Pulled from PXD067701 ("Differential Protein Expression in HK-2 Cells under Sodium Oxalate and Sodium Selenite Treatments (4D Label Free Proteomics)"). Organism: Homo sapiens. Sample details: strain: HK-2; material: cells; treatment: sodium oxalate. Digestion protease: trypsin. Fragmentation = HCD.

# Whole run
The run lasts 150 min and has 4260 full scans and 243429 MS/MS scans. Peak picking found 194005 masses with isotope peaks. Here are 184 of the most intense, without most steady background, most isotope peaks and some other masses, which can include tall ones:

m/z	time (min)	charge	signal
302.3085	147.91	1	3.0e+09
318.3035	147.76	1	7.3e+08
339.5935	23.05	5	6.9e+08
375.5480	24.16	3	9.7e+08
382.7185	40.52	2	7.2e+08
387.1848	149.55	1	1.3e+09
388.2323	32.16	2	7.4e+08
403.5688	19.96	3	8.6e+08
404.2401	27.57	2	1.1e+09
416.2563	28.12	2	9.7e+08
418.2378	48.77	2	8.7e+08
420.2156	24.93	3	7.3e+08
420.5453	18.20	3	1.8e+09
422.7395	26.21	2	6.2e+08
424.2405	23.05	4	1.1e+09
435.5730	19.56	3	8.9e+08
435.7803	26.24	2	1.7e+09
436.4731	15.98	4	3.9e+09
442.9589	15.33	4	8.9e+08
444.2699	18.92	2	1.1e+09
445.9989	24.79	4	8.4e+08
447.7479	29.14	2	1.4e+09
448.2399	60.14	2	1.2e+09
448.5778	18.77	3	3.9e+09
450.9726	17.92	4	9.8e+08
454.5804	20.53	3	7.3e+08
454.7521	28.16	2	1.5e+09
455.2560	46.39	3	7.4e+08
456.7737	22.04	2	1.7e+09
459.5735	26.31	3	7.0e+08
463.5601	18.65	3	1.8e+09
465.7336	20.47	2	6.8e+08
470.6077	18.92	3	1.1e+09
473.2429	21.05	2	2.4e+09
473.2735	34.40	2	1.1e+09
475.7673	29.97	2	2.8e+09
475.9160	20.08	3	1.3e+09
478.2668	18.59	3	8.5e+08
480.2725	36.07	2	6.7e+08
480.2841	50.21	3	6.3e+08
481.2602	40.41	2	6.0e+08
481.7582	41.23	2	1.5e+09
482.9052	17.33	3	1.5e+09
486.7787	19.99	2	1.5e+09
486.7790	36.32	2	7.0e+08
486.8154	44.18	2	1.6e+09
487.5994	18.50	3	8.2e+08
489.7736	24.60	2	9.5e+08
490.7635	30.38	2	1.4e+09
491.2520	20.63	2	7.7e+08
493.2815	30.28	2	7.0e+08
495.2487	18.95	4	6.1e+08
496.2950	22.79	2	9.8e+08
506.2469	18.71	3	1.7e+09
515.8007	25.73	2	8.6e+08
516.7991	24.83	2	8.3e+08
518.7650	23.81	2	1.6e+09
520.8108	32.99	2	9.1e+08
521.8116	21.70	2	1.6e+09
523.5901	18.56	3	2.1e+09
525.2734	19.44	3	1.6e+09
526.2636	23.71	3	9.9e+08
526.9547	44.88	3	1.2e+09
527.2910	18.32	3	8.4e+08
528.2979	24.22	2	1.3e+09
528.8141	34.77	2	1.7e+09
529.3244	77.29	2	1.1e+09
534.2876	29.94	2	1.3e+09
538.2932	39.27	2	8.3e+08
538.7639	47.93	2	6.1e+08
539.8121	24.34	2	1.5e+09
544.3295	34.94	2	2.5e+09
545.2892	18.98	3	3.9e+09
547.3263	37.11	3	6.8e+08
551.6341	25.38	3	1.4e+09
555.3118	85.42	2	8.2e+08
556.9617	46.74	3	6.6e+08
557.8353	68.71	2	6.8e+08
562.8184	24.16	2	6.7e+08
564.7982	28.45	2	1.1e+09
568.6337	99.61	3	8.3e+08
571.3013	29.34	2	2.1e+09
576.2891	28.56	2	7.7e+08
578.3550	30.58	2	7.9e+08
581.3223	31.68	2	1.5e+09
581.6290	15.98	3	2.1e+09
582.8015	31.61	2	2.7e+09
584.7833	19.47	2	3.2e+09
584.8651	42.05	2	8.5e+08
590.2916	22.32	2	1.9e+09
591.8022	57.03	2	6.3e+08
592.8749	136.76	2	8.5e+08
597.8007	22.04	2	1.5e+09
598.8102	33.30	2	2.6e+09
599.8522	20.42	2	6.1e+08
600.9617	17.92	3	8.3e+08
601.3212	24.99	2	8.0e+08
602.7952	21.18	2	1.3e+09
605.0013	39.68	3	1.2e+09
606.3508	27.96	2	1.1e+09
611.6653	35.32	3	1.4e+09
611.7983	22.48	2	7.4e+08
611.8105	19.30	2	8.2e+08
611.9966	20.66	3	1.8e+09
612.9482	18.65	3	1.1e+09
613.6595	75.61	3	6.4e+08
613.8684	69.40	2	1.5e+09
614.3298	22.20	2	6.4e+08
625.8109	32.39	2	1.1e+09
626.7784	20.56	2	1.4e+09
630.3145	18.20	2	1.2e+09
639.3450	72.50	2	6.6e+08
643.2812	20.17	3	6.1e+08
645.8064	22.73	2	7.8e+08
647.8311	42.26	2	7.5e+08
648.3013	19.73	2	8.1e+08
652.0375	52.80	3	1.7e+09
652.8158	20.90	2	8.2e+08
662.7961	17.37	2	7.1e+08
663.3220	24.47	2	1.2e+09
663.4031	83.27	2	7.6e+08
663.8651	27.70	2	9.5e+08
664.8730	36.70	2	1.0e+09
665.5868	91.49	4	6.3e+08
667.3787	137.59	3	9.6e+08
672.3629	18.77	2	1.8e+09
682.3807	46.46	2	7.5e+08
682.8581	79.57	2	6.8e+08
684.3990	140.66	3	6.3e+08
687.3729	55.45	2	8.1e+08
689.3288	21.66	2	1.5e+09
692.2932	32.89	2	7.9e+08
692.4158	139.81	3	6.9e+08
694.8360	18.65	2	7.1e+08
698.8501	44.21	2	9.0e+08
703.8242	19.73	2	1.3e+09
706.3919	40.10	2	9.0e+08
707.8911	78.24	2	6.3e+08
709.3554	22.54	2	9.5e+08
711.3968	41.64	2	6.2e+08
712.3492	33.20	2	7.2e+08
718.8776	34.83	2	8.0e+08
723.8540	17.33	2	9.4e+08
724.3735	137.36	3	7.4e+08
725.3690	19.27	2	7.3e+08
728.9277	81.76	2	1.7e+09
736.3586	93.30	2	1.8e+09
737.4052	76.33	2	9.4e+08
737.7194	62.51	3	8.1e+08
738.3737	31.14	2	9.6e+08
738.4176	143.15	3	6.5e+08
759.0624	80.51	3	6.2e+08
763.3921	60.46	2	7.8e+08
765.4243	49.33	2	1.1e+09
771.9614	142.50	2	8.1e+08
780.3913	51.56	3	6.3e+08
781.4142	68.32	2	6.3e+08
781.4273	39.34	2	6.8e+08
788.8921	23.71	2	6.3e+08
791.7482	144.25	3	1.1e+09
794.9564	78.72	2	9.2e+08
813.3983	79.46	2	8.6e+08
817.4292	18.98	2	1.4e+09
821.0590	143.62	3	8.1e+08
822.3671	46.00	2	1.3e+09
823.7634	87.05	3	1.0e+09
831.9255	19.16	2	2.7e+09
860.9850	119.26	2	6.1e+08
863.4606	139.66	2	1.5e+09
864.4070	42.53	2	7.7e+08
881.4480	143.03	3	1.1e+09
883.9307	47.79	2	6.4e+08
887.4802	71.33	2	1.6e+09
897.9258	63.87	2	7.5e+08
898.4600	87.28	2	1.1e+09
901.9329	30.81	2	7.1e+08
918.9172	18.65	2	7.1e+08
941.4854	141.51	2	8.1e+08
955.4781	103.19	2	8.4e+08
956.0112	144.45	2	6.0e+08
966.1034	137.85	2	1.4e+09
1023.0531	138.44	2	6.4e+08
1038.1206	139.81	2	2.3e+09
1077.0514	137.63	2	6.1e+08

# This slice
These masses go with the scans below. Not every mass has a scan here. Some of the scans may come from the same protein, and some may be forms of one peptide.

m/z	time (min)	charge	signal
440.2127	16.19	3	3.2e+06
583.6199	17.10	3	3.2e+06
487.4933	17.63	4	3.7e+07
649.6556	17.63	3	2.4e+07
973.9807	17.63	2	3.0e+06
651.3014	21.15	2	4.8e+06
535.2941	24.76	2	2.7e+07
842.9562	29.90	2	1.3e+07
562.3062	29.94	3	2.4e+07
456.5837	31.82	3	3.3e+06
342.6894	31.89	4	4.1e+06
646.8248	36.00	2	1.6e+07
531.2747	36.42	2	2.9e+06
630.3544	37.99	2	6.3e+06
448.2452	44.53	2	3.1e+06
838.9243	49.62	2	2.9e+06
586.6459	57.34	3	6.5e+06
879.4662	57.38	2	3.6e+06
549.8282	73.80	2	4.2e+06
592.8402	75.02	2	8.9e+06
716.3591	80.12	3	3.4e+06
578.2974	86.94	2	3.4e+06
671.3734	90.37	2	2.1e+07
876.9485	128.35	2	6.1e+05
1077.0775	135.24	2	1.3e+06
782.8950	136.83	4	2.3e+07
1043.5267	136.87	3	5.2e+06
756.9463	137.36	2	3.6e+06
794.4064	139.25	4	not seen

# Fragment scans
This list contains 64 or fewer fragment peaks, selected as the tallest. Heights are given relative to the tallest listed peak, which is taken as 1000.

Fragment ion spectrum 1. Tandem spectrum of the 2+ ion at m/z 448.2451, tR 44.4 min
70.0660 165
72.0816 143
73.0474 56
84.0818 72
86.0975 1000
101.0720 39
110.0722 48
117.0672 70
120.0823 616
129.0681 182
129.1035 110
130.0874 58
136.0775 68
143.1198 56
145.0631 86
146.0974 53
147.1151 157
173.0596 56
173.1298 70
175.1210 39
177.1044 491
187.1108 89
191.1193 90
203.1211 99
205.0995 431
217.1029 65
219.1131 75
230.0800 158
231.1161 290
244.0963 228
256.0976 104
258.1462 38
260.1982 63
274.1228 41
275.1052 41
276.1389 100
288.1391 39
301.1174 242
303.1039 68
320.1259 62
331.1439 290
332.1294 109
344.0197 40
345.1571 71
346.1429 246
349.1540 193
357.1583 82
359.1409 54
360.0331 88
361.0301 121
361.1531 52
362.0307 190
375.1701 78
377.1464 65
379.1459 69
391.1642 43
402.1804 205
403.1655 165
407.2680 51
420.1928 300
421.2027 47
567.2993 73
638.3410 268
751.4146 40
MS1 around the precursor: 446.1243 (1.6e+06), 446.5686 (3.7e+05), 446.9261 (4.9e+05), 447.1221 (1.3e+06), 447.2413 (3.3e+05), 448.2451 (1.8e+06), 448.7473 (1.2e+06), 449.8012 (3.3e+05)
Peptide: SGIAC[+57.0215]FLK (0.99)
Protein: Tumor necrosis factor ligand superfamily member 10 (TNFSF10, P50591)
Fragment matches:
K-NH3 immonium 84.0818
L/I immonium 86.0975
a2 117.0672
F immonium 120.0823
y1-H2O 129.1035
y1-NH3 130.0874
b2 145.0631
y1 147.1151
b3 258.1462
y2 260.1982
internal AC[+57.0215]F 379.1459
internal GIAC[+57.0215] 402.1804
y3 407.2680
y4 567.2993
y5 638.3410
y6 751.4146

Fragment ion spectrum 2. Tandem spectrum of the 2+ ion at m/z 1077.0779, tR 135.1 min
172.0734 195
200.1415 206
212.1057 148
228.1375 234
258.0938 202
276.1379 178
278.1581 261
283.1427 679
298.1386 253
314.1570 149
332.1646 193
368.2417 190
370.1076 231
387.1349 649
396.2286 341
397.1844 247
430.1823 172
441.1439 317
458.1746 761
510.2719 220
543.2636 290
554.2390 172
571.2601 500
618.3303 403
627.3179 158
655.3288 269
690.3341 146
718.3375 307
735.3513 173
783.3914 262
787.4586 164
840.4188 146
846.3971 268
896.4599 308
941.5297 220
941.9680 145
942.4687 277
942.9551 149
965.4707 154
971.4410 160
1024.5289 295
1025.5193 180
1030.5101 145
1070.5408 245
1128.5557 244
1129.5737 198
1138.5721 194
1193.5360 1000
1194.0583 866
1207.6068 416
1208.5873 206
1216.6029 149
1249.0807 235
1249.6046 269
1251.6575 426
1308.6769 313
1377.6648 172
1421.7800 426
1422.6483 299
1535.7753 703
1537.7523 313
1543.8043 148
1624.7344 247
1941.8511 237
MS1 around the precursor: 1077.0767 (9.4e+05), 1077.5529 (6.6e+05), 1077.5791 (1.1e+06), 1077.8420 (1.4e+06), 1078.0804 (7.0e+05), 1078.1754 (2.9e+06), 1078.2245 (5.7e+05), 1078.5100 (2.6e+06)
Peptide: FQEHLQLQNLGINPANIGF (0.99)
Protein: Clathrin heavy chain 1 (CLTC, Q00610)
Fragment matches:
b2 276.1379
internal NPA 283.1427
internal INPA 396.2286
internal NPAN 397.1844
y6 618.3303
b5 655.3288
b6 783.3914
b7 896.4599
b8 1024.5289
b9 1138.5721
b10 1251.6575
b11 1308.6769
b12 1421.7800
b13 1535.7753

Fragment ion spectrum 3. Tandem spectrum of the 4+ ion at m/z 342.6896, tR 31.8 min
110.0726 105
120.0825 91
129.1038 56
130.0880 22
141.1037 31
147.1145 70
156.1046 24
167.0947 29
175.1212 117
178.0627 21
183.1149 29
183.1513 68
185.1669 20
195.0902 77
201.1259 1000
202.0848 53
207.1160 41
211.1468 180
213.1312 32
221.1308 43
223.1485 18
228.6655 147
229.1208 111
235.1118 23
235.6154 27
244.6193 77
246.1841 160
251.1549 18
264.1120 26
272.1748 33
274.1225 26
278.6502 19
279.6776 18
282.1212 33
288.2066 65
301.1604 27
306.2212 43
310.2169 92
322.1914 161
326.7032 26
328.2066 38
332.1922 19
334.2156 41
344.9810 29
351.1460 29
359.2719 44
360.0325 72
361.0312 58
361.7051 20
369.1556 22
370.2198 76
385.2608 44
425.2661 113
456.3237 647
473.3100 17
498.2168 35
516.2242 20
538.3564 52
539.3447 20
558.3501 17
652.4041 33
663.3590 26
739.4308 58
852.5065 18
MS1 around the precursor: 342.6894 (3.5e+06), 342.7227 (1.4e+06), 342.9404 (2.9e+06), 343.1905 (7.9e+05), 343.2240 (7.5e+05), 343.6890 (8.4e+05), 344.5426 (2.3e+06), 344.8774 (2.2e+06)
Peptide: SGHSFLSNLHLR (0.99)
Protein: Tumor necrosis factor ligand superfamily member 10 (TNFSF10, P50591)
Fragment matches:
H immonium 110.0726
F immonium 120.0825
y1 175.1212
y3++ 213.1312
b3-H2O 264.1120
b3 282.1212
y2 288.2066
y5++ 326.7032
b4-H2O 351.1460
y6-NH3++ 361.7051
b4 369.1556
y6++ 370.2198
y3 425.2661
b5-H2O 498.2168
b5 516.2242
y4 538.3564
y5 652.4041
y6 739.4308
y7 852.5065

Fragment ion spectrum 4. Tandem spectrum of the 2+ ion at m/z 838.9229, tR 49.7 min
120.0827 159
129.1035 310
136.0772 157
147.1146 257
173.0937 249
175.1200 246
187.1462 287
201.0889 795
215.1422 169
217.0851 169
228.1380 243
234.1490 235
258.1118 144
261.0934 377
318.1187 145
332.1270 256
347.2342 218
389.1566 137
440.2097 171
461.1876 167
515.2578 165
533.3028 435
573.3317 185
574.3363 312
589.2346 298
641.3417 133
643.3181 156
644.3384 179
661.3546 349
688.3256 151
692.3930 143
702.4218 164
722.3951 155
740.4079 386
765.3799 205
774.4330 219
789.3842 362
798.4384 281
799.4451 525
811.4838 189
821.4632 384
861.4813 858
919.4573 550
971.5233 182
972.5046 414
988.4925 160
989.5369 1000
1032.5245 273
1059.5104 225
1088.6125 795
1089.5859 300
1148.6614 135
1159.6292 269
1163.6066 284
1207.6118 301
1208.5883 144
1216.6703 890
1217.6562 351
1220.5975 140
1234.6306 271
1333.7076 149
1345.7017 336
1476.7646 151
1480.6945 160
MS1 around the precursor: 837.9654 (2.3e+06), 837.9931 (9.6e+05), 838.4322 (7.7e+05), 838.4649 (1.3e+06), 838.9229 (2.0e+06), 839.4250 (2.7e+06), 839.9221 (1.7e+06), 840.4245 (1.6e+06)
Peptide: AEMEGAVQSIQGELSK (0.99)
Protein: Caveolae-associated protein 1 (CAVIN1, Q6NZI2)
Fragment matches:
y1-H2O 129.1035
y1 147.1146
a2 173.0937
b2 201.0889
internal VQ 228.1380
y2 234.1490
internal EGA 258.1118
internal EM 261.0934
b3 332.1270
y3 347.2342
internal MEGA 389.1566
y5 533.3028
b6 589.2346
y6-NH3 644.3384
y6 661.3546
y7 774.4330
y8 861.4813
y9-H2O 971.5233
y9-NH3 972.5046
y9 989.5369
y10 1088.6125
y11 1159.6292
y12 1216.6703
y13 1345.7017
y14 1476.7646

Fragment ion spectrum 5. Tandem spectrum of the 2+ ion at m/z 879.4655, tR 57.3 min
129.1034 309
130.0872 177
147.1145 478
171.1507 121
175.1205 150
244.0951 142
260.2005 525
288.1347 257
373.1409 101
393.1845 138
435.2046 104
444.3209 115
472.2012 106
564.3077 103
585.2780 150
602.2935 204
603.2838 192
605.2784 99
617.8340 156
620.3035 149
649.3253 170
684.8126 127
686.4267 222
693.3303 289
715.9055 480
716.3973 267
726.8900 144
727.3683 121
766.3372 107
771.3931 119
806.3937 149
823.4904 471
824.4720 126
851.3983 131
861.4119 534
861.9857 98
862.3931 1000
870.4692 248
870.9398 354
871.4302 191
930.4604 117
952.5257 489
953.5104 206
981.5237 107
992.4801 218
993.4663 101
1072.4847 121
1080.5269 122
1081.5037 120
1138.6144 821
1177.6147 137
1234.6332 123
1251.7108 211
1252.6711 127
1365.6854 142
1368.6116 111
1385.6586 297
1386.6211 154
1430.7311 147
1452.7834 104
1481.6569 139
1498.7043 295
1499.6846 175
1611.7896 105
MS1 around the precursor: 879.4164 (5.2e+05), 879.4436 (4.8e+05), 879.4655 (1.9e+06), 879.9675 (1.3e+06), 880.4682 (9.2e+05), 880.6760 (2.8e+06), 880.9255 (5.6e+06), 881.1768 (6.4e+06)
Peptide: GTFSNLWEHNQAIIK (0.99)
Protein: Endothelin-converting enzyme 1 (ECE1, P42892)
Fragment matches:
y1-H2O 129.1034
y1-NH3 130.0872
y1 147.1145
y2 260.2005
b3-H2O 288.1347
b4 393.1845
y4 444.3209
b6-H2O 602.2935
b6-NH3 603.2838
y10-NH3++ 617.8340
b6 620.3035
b12-NH3++ 684.8126
y6 686.4267
b12++ 693.3303
y12++ 726.8900
b7 806.3937
y7 823.4904
precursor-H2O++ 870.4692
precursor-NH3++ 870.9398
y8 952.5257
b9 1072.4847
y9 1138.6144
y10 1251.7108
b12-NH3 1368.6116
b12 1385.6586
y12 1452.7834
b13 1498.7043
b14 1611.7896

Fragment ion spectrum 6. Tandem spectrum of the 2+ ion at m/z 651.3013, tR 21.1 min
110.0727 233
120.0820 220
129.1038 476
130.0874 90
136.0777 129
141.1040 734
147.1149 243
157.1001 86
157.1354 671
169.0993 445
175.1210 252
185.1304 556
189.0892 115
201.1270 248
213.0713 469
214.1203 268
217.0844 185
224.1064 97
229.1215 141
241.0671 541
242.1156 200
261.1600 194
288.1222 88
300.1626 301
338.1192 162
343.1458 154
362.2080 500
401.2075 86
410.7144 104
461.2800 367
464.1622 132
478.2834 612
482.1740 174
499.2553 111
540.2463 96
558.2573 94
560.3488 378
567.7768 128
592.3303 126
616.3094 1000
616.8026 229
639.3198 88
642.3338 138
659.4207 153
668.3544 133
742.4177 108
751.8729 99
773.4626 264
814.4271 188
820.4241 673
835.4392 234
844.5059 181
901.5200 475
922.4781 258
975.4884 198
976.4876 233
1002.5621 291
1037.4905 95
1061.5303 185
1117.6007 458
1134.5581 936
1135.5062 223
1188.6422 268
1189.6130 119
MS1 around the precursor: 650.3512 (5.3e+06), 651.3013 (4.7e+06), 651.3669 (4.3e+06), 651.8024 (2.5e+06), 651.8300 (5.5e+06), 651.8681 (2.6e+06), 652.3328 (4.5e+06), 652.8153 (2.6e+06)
Peptide: C[+39.9949]PPGSPMNPPHK (0.75)
Protein: Endothelin-converting enzyme 1 (ECE1, P42892), if the peptide is right
Fragment matches:
H immonium 110.0727
y1-H2O 129.1038
y1-NH3 130.0874
y1 147.1149
a2 213.0713
internal PGS-H2O 224.1064
b2 241.0671
internal PGS 242.1156
b3 338.1192
internal PMN 343.1458
y7++ 410.7144
b5-H2O 464.1622
y4 478.2834
b5 482.1740
y5 592.3303
y7 820.4241
y10 1061.5303

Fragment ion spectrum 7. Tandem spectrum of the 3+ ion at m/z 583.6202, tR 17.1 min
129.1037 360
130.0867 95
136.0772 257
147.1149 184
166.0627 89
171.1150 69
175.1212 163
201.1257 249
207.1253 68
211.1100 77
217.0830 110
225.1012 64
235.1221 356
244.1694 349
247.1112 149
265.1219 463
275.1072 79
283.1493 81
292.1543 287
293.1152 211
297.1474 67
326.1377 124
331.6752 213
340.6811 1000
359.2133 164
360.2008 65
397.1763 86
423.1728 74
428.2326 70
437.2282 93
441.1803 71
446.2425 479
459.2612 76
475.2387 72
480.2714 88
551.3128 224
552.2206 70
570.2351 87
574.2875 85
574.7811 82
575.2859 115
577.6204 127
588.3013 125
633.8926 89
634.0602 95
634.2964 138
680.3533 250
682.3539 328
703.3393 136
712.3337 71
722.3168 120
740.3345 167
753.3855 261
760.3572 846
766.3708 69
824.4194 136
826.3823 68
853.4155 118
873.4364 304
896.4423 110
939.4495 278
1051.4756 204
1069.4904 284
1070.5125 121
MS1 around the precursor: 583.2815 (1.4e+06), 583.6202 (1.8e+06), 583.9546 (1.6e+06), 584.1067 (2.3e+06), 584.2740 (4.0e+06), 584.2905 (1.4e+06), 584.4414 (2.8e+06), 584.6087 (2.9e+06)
Peptide: ESSHEGLITDPHSPSR (0.99)
Protein: Endothelin-converting enzyme 1 (ECE1, P42892)
Fragment matches:
y1 175.1212
b2 217.0830
y5-H2O++ 283.1493
y5++ 292.1543
y6-H2O++ 331.6752
y6++ 340.6811
y3 359.2133
b4-H2O 423.1728
y4-H2O 428.2326
b4 441.1803
y4 446.2425
b5-H2O 552.2206
b11-H2O++ 574.7811
b11-H2O++ isotope 575.2859
precursor-H2O+++ 577.6204
y6 680.3533
a7 712.3337
b7-H2O 722.3168
b7 740.3345
b8 853.4155
y8 896.4423
b10-H2O 1051.4756
b10 1069.4904

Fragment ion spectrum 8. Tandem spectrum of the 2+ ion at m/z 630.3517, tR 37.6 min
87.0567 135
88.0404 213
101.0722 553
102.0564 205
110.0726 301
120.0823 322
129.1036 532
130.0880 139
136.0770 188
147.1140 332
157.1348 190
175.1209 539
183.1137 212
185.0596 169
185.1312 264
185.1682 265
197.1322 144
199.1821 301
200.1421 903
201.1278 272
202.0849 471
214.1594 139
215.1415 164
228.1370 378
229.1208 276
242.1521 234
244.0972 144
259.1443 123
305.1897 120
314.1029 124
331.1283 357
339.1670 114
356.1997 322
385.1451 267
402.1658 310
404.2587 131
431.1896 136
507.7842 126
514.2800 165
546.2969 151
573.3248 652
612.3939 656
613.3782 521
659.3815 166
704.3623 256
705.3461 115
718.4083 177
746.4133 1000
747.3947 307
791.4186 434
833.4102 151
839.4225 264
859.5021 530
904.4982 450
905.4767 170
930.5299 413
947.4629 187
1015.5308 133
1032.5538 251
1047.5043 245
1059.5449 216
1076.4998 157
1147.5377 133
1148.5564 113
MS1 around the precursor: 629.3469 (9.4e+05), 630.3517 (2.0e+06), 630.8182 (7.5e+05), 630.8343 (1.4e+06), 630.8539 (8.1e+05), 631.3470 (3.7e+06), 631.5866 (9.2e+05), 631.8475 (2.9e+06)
Peptide: NLQLC[+57.0215]VQVASK (0.50); or NLQIC[+57.0215]VQVASK (0.50)
Protein: Clathrin heavy chain 1 (CLTC, Q00610) (or a close relative)
Fragment matches (first sequence):
a1 87.0567
Q immonium 101.0722
y1-H2O 129.1036
y1-NH3 130.0880
y1 147.1140
a2 200.1421
b2 228.1370
y3 305.1897
b3-NH3 339.1670
b3 356.1997
y4 404.2587
y9-H2O++ 507.7842
y10++ 573.3248
y6-H2O 613.3782
y7 791.4186
b7-NH3 839.4225
y8 904.4982
y9-NH3 1015.5308
y9 1032.5538

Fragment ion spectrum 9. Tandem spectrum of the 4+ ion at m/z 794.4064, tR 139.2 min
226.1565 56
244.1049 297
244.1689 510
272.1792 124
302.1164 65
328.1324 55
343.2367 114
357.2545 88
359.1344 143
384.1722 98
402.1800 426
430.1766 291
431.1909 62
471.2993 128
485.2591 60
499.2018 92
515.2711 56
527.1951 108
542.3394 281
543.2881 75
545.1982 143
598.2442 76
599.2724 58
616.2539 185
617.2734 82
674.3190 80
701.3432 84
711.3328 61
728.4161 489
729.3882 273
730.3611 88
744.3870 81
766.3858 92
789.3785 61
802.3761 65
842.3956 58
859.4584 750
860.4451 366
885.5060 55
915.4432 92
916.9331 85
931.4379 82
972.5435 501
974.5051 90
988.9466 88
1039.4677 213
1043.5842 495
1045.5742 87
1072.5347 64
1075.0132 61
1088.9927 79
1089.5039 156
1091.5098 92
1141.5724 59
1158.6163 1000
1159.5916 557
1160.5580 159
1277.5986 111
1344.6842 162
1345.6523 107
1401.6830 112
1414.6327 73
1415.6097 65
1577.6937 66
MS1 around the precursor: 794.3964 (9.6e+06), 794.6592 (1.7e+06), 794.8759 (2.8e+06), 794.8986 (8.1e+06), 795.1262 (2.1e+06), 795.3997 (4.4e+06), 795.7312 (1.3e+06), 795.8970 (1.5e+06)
Peptide: WISLNTVALVTDNAVYHWSMEGESQPVK (0.90)
Protein: Clathrin heavy chain 1 (CLTC, Q00610)
Fragment matches:
a2 272.1792
y3 343.2367
y4 471.2993
y7 744.3870
y16++ 931.4379
y17++ 988.9466
y18++ 1039.4677
y19++ 1088.9927
y19++ isotope 1089.5039
y10 1091.5098
y11 1277.5986
y12 1414.6327
y13 1577.6937

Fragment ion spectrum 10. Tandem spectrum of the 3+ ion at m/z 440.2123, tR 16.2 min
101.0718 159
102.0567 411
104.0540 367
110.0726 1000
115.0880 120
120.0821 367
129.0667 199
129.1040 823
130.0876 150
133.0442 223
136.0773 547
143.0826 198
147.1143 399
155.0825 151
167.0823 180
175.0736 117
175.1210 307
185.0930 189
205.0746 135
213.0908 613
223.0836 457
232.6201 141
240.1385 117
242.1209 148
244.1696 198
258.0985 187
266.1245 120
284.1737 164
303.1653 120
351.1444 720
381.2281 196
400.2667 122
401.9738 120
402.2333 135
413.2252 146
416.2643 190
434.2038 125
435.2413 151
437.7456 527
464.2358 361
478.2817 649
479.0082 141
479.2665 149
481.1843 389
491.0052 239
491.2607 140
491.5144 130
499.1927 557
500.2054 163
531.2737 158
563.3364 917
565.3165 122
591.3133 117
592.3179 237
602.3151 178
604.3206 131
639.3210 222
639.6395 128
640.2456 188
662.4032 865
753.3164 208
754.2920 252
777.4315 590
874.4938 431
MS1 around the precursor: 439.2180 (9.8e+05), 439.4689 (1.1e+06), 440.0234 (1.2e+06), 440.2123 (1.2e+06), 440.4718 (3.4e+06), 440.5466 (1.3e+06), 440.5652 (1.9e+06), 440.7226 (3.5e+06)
Peptide: C[+57.0215]PPGSPMNPPHK (0.99)
Protein: Endothelin-converting enzyme 1 (ECE1, P42892)
Fragment matches:
M immonium 104.0540
H immonium 110.0726
y1-H2O 129.1040
y1-NH3 130.0876
a1 133.0442
y1 147.1143
y2 284.1737
y3 381.2281
precursor-H2O+++ 434.2038
y4 478.2817
b5-H2O 481.1843
y10++ 531.2737
y5 592.3179

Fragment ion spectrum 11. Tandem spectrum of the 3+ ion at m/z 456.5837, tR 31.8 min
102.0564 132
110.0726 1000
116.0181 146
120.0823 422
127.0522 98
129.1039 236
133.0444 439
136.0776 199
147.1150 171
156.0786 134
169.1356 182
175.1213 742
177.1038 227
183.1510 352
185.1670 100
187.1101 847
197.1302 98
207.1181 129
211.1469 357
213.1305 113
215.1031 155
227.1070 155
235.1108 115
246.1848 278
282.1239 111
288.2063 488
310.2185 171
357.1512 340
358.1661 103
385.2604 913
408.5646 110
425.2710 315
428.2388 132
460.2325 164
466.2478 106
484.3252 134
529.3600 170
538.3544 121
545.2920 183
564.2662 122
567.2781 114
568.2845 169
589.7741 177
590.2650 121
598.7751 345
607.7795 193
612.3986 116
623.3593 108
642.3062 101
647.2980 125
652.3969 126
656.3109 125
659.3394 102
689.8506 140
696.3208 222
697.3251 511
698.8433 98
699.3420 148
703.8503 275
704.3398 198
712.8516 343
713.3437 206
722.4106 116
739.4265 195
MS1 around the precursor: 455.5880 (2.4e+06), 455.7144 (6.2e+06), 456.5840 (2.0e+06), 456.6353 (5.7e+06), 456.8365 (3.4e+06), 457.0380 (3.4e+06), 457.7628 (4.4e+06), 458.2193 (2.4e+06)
The same neutral mass as scan 3, at another charge and at about the same time. Shared peaks include scan 3's b3, y1, y2, y3, y4, y5 and y6.
Peptide: SGHSFLSNLHLR (0.99)
Protein: Tumor necrosis factor ligand superfamily member 10 (TNFSF10, P50591)
Fragment matches:
H immonium 110.0726
F immonium 120.0823
b2-H2O 127.0522
y1 175.1213
b3 282.1239
y2 288.2063
y10+++ 408.5646
y3 425.2710
y4 538.3544
y5 652.3969
y6-NH3 722.4106
y6 739.4265

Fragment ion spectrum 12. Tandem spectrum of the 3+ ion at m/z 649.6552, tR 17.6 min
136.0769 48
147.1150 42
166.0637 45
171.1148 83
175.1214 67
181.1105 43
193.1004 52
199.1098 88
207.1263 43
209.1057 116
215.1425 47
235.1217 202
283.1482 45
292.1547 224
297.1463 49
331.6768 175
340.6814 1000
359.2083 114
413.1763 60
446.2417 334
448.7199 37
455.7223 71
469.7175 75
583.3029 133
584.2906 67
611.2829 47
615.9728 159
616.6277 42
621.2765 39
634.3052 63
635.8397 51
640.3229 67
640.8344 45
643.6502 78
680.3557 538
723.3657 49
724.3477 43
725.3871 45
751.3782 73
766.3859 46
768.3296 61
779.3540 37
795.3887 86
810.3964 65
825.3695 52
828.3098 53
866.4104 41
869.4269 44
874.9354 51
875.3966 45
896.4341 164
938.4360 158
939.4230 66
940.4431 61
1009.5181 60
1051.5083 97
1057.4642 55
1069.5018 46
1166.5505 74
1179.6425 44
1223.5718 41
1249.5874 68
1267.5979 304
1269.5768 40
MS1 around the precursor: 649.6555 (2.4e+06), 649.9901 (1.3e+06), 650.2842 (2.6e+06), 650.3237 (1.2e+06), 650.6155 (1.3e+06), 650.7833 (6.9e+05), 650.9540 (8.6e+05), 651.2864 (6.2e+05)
Compared with scan 7, the neutral mass is about 198.11 Da heavier. Recurring here: scan 7's y1, y3, y4, y5++, y6, y6++ and y8. Shifted by that mass: scan 7's b7 to 938.4360 (b9 here), b10 to 1267.5979 (b12 here).
Peptide: TPESSHEGLITDPHSPSR (0.99)
Protein: Endothelin-converting enzyme 1 (ECE1, P42892)
Fragment matches:
a2 171.1148
y1 175.1214
b2 199.1098
internal PH-CO 207.1263
internal IT 215.1425
internal PH 235.1217
y5-H2O++ 283.1482
y5++ 292.1547
y6-H2O++ 331.6768
y6++ 340.6814
y3 359.2083
b8++ 413.1763
y4 446.2417
y8++ 448.7199
b9++ 469.7175
y5 583.3029
y17+++ 615.9728
b6-H2O 621.2765
b12++ 634.3052
precursor-H2O+++ 643.6502
y6 680.3557
y13++ 723.3657
b7 768.3296
y7 795.3887
y15++ 810.3964
y16-NH3++ 866.4104
y8 896.4341
b9 938.4360
y9 1009.5181
b12-H2O 1249.5874
b12 1267.5979

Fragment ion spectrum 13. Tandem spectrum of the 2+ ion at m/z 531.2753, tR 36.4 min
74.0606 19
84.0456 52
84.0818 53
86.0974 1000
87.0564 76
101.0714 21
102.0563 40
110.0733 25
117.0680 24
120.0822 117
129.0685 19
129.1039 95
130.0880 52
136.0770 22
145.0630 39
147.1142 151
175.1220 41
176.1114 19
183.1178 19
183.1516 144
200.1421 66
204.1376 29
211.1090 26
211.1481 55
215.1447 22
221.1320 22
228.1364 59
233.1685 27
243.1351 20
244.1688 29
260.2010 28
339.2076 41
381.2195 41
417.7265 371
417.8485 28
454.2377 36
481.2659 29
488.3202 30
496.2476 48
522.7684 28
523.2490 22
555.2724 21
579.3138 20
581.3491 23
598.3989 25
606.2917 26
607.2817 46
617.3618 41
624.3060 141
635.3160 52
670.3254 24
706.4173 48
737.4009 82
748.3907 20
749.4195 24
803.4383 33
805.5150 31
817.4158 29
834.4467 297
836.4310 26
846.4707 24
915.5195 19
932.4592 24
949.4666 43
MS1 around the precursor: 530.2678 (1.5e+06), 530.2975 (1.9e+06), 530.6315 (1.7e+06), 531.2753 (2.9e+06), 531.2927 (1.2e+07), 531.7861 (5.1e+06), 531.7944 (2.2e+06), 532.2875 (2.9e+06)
Peptide: SGNWEELVK (0.40)
Protein: Clathrin heavy chain 1 (CLTC, Q00610), if the peptide is right
Fragment matches:
E-H2O immonium 84.0456
K-NH3 immonium 84.0818
L/I immonium 86.0974
N immonium 87.0564
E immonium 102.0563
a2 117.0680
y1-H2O 129.1039
y1-NH3 130.0880
b2 145.0630
y1 147.1142
y5 617.3618
y6 803.4383

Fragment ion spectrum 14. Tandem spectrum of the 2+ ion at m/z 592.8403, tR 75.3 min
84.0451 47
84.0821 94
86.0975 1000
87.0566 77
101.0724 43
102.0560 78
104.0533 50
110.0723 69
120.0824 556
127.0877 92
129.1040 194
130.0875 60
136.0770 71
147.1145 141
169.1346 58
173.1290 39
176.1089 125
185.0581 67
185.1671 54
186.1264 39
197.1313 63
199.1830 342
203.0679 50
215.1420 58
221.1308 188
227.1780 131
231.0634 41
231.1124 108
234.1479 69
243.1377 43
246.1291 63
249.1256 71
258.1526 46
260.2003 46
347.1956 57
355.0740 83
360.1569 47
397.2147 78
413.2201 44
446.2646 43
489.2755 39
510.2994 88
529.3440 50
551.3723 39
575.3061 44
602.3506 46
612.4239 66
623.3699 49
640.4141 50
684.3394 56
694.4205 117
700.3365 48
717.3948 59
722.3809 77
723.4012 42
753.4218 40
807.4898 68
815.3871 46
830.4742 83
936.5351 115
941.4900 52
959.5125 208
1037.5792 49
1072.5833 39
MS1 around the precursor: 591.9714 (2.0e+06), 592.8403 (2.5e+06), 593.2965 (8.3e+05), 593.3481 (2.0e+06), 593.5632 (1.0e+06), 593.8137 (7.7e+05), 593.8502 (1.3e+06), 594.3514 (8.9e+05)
Peptide: FTELAILYSK (0.99)
Protein: Clathrin heavy chain 1 (CLTC, Q00610) (or a close relative)
Fragment matches:
E-H2O immonium 84.0451
K-NH3 immonium 84.0821
L/I immonium 86.0975
E immonium 102.0560
F immonium 120.0824
y1-H2O 129.1040
y1-NH3 130.0875
Y immonium 136.0770
y1 147.1145
internal IL-CO 199.1830
internal EL-CO 215.1420
a2 221.1308
internal IL 227.1780
b2-H2O 231.1124
y2 234.1479
internal EL 243.1377
b2 249.1256
b3-H2O 360.1569
y3 397.2147
y4 510.2994
y5 623.3699
y6 694.4205
y7 807.4898
y8 936.5351
y9 1037.5792

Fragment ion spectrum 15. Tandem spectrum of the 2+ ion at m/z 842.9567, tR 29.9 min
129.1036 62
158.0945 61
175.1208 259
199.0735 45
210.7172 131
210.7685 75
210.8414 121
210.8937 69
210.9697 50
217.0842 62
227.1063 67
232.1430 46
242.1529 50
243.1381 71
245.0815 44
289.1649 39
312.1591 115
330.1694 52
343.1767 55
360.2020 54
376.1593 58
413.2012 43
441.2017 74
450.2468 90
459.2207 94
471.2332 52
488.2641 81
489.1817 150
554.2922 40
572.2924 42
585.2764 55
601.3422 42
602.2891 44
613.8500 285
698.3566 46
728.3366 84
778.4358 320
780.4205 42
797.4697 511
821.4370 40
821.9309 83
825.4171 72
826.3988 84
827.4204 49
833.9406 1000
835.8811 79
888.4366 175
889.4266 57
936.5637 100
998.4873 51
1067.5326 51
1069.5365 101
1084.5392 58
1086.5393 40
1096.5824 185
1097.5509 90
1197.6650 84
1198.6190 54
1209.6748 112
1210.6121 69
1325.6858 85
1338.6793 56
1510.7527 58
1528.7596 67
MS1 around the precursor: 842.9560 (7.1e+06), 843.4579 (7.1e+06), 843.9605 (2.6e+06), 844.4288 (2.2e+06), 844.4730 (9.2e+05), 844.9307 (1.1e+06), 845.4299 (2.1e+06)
Peptide: ESLELC[+57.0215]RPVLQQGR (0.99)
Protein: Clathrin heavy chain 1 (CLTC, Q00610)
Fragment matches:
y1-NH3 158.0945
y1 175.1208
b2-H2O 199.0735
b2 217.0842
y2 232.1430
internal LQ 242.1529
internal LE 243.1381
b3-H2O 312.1591
b3 330.1694
y3-NH3 343.1767
y3 360.2020
b4-H2O 441.2017
b4 459.2207
y4-NH3 471.2332
y4 488.2641
b5-H2O 554.2922
b5 572.2924
y5 601.3422
y10++ 613.8500
y13++ 778.4358
y7 797.4697
precursor-H2O++ 833.9406
b7 888.4366
y8-NH3 936.5637
b9-NH3 1067.5326
b9 1084.5392
y9-NH3 1096.5824
y10-NH3 1209.6748
b11 1325.6858

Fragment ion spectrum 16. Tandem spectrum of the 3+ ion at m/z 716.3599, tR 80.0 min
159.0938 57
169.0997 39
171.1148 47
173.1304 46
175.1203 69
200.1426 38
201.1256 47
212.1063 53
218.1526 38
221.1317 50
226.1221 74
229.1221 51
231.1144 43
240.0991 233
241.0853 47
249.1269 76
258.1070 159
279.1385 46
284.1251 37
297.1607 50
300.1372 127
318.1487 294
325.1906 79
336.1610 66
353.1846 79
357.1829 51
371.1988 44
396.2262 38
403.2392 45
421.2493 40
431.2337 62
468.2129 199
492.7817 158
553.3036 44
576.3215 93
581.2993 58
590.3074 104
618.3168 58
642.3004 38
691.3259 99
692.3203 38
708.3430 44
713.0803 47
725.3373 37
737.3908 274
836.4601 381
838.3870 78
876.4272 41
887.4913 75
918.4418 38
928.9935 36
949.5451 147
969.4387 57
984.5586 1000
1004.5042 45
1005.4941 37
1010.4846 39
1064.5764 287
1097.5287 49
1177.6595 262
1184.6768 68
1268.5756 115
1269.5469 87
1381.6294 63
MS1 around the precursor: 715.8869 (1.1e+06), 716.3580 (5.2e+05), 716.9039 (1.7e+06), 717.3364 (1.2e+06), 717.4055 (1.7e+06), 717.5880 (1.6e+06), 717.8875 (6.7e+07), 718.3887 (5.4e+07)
Peptide: APQVADAILGNQMFTHYDR (0.90)
Protein: Clathrin heavy chain 1 (CLTC, Q00610)
Fragment matches:
b2 169.0997
y1 175.1203
b3 297.1607
b4 396.2262
y5 691.3259
y6 838.3870
y15++ 876.4272
y7 969.4387
y10 1268.5756
y11 1381.6294

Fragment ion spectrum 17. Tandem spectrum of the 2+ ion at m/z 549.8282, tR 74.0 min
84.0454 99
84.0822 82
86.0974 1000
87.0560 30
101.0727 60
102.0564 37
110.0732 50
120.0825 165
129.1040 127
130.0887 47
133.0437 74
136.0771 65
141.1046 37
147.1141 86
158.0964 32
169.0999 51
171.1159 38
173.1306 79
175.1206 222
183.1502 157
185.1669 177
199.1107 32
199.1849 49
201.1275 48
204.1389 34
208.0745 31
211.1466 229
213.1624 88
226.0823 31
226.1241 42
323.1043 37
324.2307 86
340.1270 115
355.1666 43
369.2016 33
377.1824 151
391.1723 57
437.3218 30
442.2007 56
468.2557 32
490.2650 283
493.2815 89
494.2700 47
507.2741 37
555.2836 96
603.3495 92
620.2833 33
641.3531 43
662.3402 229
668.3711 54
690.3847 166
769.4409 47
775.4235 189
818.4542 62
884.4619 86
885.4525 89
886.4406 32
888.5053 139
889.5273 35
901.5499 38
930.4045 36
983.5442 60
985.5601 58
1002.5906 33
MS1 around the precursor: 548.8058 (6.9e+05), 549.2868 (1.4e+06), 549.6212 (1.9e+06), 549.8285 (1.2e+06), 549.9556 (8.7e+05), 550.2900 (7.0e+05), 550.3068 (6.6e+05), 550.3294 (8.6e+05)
Peptide: LPLIIVC[+57.0215]DR (0.99)
Protein: Clathrin heavy chain 1 (CLTC, Q00610) (or a close relative)
Fragment matches:
L/I immonium 86.0974
C(cam) immonium 133.0437
y1-NH3 158.0964
y1 175.1206
a2 183.1502
b2 211.1466
b3 324.2307
b4 437.3218
y8++ 493.2815
y5 662.3402
y6 775.4235
y7 888.5053
y8 985.5601

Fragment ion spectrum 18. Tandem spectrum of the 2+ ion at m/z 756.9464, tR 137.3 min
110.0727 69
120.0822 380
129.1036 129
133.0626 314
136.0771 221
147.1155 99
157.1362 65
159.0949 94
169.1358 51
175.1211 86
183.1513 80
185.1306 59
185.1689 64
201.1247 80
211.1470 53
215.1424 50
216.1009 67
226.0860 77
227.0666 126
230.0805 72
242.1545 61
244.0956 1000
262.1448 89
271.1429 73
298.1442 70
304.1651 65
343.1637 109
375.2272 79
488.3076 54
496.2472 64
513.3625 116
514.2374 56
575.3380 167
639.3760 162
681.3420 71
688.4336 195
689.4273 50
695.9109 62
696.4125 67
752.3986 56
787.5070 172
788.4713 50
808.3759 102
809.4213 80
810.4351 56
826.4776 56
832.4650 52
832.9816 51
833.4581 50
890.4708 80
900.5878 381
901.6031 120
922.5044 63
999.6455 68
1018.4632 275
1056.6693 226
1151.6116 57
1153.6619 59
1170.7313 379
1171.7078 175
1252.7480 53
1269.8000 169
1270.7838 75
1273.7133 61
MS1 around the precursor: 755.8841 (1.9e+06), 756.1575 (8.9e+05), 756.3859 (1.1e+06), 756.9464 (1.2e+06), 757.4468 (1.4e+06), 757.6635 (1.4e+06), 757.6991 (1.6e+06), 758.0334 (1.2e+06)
Peptide: DQVNGVLVLSLLDK (0.99)
Protein: Caveolae-associated protein 1 (CAVIN1, Q6NZI2)
Fragment matches:
y1-H2O 129.1036
y1 147.1155
internal LS 201.1247
a2 216.1009
b2-H2O 226.0860
b2-NH3 227.0666
b2 244.0956
y2 262.1448
internal VNG 271.1429
b3 343.1637
y3 375.2272
y4 488.3076
b5 514.2374
y5 575.3380
y6 688.4336
y7 787.5070
y8 900.5878
y9 999.6455
y10 1056.6693
y11-NH3 1153.6619
y11 1170.7313
y12-NH3 1252.7480
y12 1269.8000

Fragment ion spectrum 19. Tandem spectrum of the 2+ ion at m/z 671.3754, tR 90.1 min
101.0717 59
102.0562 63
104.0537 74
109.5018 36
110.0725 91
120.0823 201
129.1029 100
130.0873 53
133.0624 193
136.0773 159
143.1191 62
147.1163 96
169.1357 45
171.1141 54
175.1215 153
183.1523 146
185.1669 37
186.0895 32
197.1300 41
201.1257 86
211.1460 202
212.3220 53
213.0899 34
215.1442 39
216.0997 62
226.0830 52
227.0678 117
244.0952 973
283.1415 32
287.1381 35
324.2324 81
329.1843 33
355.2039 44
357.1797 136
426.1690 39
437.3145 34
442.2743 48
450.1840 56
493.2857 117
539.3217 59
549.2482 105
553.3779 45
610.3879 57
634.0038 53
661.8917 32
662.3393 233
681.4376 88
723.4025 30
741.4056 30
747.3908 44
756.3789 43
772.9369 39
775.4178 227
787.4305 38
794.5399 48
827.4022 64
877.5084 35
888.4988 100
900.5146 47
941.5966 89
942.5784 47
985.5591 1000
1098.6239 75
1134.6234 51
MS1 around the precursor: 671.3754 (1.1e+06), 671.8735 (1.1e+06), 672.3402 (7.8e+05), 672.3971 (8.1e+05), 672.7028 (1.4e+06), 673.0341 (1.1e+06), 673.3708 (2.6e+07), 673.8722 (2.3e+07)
Relative to scan 17, the neutral mass is about 243.09 Da heavier. The peaks in common include scan 17's y1, y5, y6, y7, y8 and y8++.
Peptide: DQLPLIIVC[+57.0215]DR (0.99)
Protein: Clathrin heavy chain 1 (CLTC, Q00610) (or a close relative)
Fragment matches:
Q immonium 101.0717
y1 175.1215
internal LP-CO 183.1523
internal LP 211.1460
a2 216.0997
b2-H2O 226.0830
b2-NH3 227.0678
b2 244.0952
internal LPL 324.2324
a3 329.1843
b3 357.1797
internal LPLI 437.3145
y3 450.1840
y8++ 493.2857
y4 549.2482
y5 662.3393
y6 775.4178
y7 888.4988
y8 985.5591
y9 1098.6239

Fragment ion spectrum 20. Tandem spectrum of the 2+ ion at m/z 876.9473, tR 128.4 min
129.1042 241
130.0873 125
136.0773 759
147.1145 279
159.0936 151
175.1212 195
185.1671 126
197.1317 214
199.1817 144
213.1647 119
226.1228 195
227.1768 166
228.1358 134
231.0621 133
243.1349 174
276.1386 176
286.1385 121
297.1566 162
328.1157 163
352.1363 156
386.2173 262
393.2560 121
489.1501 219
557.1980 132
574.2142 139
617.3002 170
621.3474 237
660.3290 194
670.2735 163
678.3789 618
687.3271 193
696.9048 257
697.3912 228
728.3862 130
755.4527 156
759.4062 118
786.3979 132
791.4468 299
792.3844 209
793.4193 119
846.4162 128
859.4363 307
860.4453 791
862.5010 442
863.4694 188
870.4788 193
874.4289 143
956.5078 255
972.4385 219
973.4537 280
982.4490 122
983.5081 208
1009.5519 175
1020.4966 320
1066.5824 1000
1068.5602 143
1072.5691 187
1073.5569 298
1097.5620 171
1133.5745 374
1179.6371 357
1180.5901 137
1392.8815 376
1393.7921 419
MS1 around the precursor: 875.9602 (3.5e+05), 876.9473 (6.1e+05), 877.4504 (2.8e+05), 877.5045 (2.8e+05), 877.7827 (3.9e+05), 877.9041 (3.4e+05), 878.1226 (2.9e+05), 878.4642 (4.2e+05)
Peptide: DTENNLGFALGPMFVK (0.99)
Protein: Endothelin-converting enzyme 1 (ECE1, P42892)
Fragment matches:
y1-H2O 129.1042
y1-NH3 130.0873
y1 147.1145
internal GFA 276.1386
b3-H2O 328.1157
y3 393.2560
b5-NH3 557.1980
b5 574.2142
y5 621.3474
b6-NH3 670.2735
y6 678.3789
y7 791.4468
y8 862.5010
y9 1009.5519
y10 1066.5824
y11 1179.6371

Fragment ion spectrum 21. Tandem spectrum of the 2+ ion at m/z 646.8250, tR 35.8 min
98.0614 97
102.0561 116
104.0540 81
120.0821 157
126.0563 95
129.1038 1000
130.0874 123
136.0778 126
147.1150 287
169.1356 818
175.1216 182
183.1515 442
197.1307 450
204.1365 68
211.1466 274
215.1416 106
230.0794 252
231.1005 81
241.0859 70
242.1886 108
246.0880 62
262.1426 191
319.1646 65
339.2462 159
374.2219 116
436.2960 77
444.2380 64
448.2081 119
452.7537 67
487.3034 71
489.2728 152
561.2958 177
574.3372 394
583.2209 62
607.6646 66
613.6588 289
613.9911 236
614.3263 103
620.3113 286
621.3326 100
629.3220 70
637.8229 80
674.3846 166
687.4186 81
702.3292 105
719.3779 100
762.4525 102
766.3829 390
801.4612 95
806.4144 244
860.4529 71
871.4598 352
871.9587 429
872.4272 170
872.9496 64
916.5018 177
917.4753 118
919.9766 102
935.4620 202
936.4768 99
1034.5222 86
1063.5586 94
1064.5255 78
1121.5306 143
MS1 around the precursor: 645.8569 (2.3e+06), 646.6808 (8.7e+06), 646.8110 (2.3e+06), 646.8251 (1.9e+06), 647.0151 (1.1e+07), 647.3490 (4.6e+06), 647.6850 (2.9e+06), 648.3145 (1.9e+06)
Peptide: DNFDNISLAQR (0.90)
Protein: Clathrin heavy chain 1 (CLTC, Q00610)
Fragment matches:
F immonium 120.0821
y1 175.1216
b2 230.0794
y3 374.2219
y4 487.3034
y5 574.3372
precursor-H2O++ 637.8229
y6 687.4186
y7 801.4612
y8 916.5018
y9 1063.5586

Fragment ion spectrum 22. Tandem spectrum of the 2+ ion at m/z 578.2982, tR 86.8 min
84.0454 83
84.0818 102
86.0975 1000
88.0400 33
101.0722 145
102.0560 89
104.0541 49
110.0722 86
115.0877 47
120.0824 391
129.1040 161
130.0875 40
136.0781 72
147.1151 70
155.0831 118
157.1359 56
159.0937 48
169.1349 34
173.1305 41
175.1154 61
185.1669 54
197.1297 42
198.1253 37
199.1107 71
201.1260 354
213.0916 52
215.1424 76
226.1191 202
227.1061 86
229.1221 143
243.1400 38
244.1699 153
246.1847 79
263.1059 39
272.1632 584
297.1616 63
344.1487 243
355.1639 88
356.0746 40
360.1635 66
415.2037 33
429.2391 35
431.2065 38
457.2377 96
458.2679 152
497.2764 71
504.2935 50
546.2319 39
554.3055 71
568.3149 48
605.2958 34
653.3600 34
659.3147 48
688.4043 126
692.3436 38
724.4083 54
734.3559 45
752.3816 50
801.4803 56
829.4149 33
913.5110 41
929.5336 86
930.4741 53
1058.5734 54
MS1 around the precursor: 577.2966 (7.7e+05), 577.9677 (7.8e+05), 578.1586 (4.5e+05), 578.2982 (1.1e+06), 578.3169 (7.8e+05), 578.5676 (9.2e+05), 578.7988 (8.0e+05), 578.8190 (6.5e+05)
Peptide: DIDLMAPQPGV (0.99)
Protein: Mitochondrial import receptor subunit TOM6 homolog (TOMM6, Q96B49)
Fragment matches:
Q-NH3 immonium 84.0454
L/I immonium 86.0975
a1 88.0400
Q immonium 101.0722
M immonium 104.0541
internal PG 155.0831
internal PQ-CO 198.1253
a2 201.1260
internal PQ 226.1191
b2 229.1221
y3 272.1632
internal APQ 297.1616
b3 344.1487
internal DLM 360.1635
a4 429.2391
b4 457.2377
y5 497.2764
y6 568.3149
b6 659.3147

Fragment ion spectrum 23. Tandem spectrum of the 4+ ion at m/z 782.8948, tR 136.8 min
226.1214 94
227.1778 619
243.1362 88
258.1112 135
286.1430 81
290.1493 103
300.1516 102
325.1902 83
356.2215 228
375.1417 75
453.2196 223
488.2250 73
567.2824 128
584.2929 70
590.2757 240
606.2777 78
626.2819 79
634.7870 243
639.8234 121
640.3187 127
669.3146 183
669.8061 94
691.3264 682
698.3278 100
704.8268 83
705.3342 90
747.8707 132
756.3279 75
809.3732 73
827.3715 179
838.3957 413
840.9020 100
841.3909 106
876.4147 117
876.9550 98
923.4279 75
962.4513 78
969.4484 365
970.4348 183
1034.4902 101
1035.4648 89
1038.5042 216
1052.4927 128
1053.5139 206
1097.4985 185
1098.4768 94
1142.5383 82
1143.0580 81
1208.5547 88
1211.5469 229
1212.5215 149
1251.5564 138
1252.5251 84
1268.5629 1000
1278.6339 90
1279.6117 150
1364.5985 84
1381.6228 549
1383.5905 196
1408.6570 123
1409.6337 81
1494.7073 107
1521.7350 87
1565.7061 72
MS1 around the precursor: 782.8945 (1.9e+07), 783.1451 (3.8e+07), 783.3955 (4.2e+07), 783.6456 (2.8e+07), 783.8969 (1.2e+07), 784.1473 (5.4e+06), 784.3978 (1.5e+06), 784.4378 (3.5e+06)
Against scan 16, the neutral mass is about 981.49 Da heavier. Recurring here: that scan's y5, y6, y7, y10, y11 and y15++. Shifted by that mass: scan 16's b3 to 1278.6339 (b11 here).
Peptide: LLEMNLMHAPQVADAILGNQMFTHYDR (0.99)
Protein: Clathrin heavy chain 1 (CLTC, Q00610)
Fragment matches:
internal PQ 226.1214
b2 227.1778
internal LE 243.1362
internal ADA 258.1112
internal VAD 286.1430
y2 290.1493
internal PQV 325.1902
b3 356.2215
y3 453.2196
internal LEMN 488.2250
b10-NH3++ 567.2824
y4 590.2757
y9++ 606.2777
y10-NH3++ 626.2819
y10++ 634.7870
b11++ 639.8234
y5 691.3264
y12++ 747.8707
y6 838.3957
y14++ 840.9020
y15++ 876.4147
y7 969.4484
y18++ 1038.5042
b9 1053.5139
y8 1097.4985
y20++ 1142.5383
y9 1211.5469
y10-NH3 1251.5564
y10 1268.5629
b11 1278.6339
y11-NH3 1364.5985
y11 1381.6228
y12 1494.7073

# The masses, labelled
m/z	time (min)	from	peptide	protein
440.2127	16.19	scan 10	C[+57.0215]PPGSPMNPPHK	ECE1
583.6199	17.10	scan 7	ESSHEGLITDPHSPSR	ECE1
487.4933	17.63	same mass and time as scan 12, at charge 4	TPESSHEGLITDPHSPSR	ECE1
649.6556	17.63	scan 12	TPESSHEGLITDPHSPSR	ECE1
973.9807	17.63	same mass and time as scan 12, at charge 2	TPESSHEGLITDPHSPSR	ECE1
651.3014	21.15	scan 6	C[+39.9949]PPGSPMNPPHK (uncertain)	ECE1, if the peptide is right
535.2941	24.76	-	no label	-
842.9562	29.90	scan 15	ESLELC[+57.0215]RPVLQQGR	CLTC
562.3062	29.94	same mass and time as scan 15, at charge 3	ESLELC[+57.0215]RPVLQQGR	CLTC
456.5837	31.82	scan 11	SGHSFLSNLHLR	TNFSF10
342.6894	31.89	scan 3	SGHSFLSNLHLR	TNFSF10
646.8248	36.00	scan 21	DNFDNISLAQR	CLTC
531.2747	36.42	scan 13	SGNWEELVK (only a guess)	CLTC, if the peptide is right
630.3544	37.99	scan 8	NLQLC[+57.0215]VQVASK (I or L uncertain)	CLTC (or a close relative)
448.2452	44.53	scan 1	SGIAC[+57.0215]FLK	TNFSF10
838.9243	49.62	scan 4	AEMEGAVQSIQGELSK	CAVIN1
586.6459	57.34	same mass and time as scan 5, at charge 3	GTFSNLWEHNQAIIK	ECE1
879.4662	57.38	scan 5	GTFSNLWEHNQAIIK	ECE1
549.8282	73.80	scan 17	LPLIIVC[+57.0215]DR	CLTC (or a close relative)
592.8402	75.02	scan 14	FTELAILYSK	CLTC (or a close relative)
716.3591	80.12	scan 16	APQVADAILGNQMFTHYDR	CLTC
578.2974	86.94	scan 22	DIDLMAPQPGV	TOMM6
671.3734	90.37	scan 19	DQLPLIIVC[+57.0215]DR	CLTC (or a close relative)
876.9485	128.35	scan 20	DTENNLGFALGPMFVK	ECE1
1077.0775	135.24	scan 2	FQEHLQLQNLGINPANIGF	CLTC
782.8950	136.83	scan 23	LLEMNLMHAPQVADAILGNQMFTHYDR	CLTC
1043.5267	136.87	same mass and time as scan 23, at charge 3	LLEMNLMHAPQVADAILGNQMFTHYDR	CLTC
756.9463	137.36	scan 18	DQVNGVLVLSLLDK	CAVIN1
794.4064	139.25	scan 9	WISLNTVALVTDNAVYHWSMEGESQPVK	CLTC

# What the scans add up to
- Scans 1, 3 and 11: 2 peptides of Tumor necrosis factor ligand superfamily member 10 (TNFSF10, P50591). These scans cover residues 52-59 and 159-170 of its 281 residues.
- Scans 2, 8, 9, 14, 15, 16, 17, 19, 21 and 23: 10 peptides of Clathrin heavy chain 1 (CLTC, Q00610). These scans cover residues 9-27, 113-140, 431-444, 584-610, 678-688, 770-780, 1317-1326 and 1488-1498 of its 1675 residues. 4 of the peptides could also come from a close relative. Scan 13 may belong here too.
- Scans 4 and 18: 2 peptides of Caveolae-associated protein 1 (CAVIN1, Q6NZI2). These scans cover residues 47-60 and 80-95 of its 390 residues.
- Scans 5, 7, 10, 12 and 20: 5 peptides of Endothelin-converting enzyme 1 (ECE1, P42892). These scans cover residues 147-161, 438-453, 719-736 and 755-766 of its 770 residues. Scan 6 may belong here too.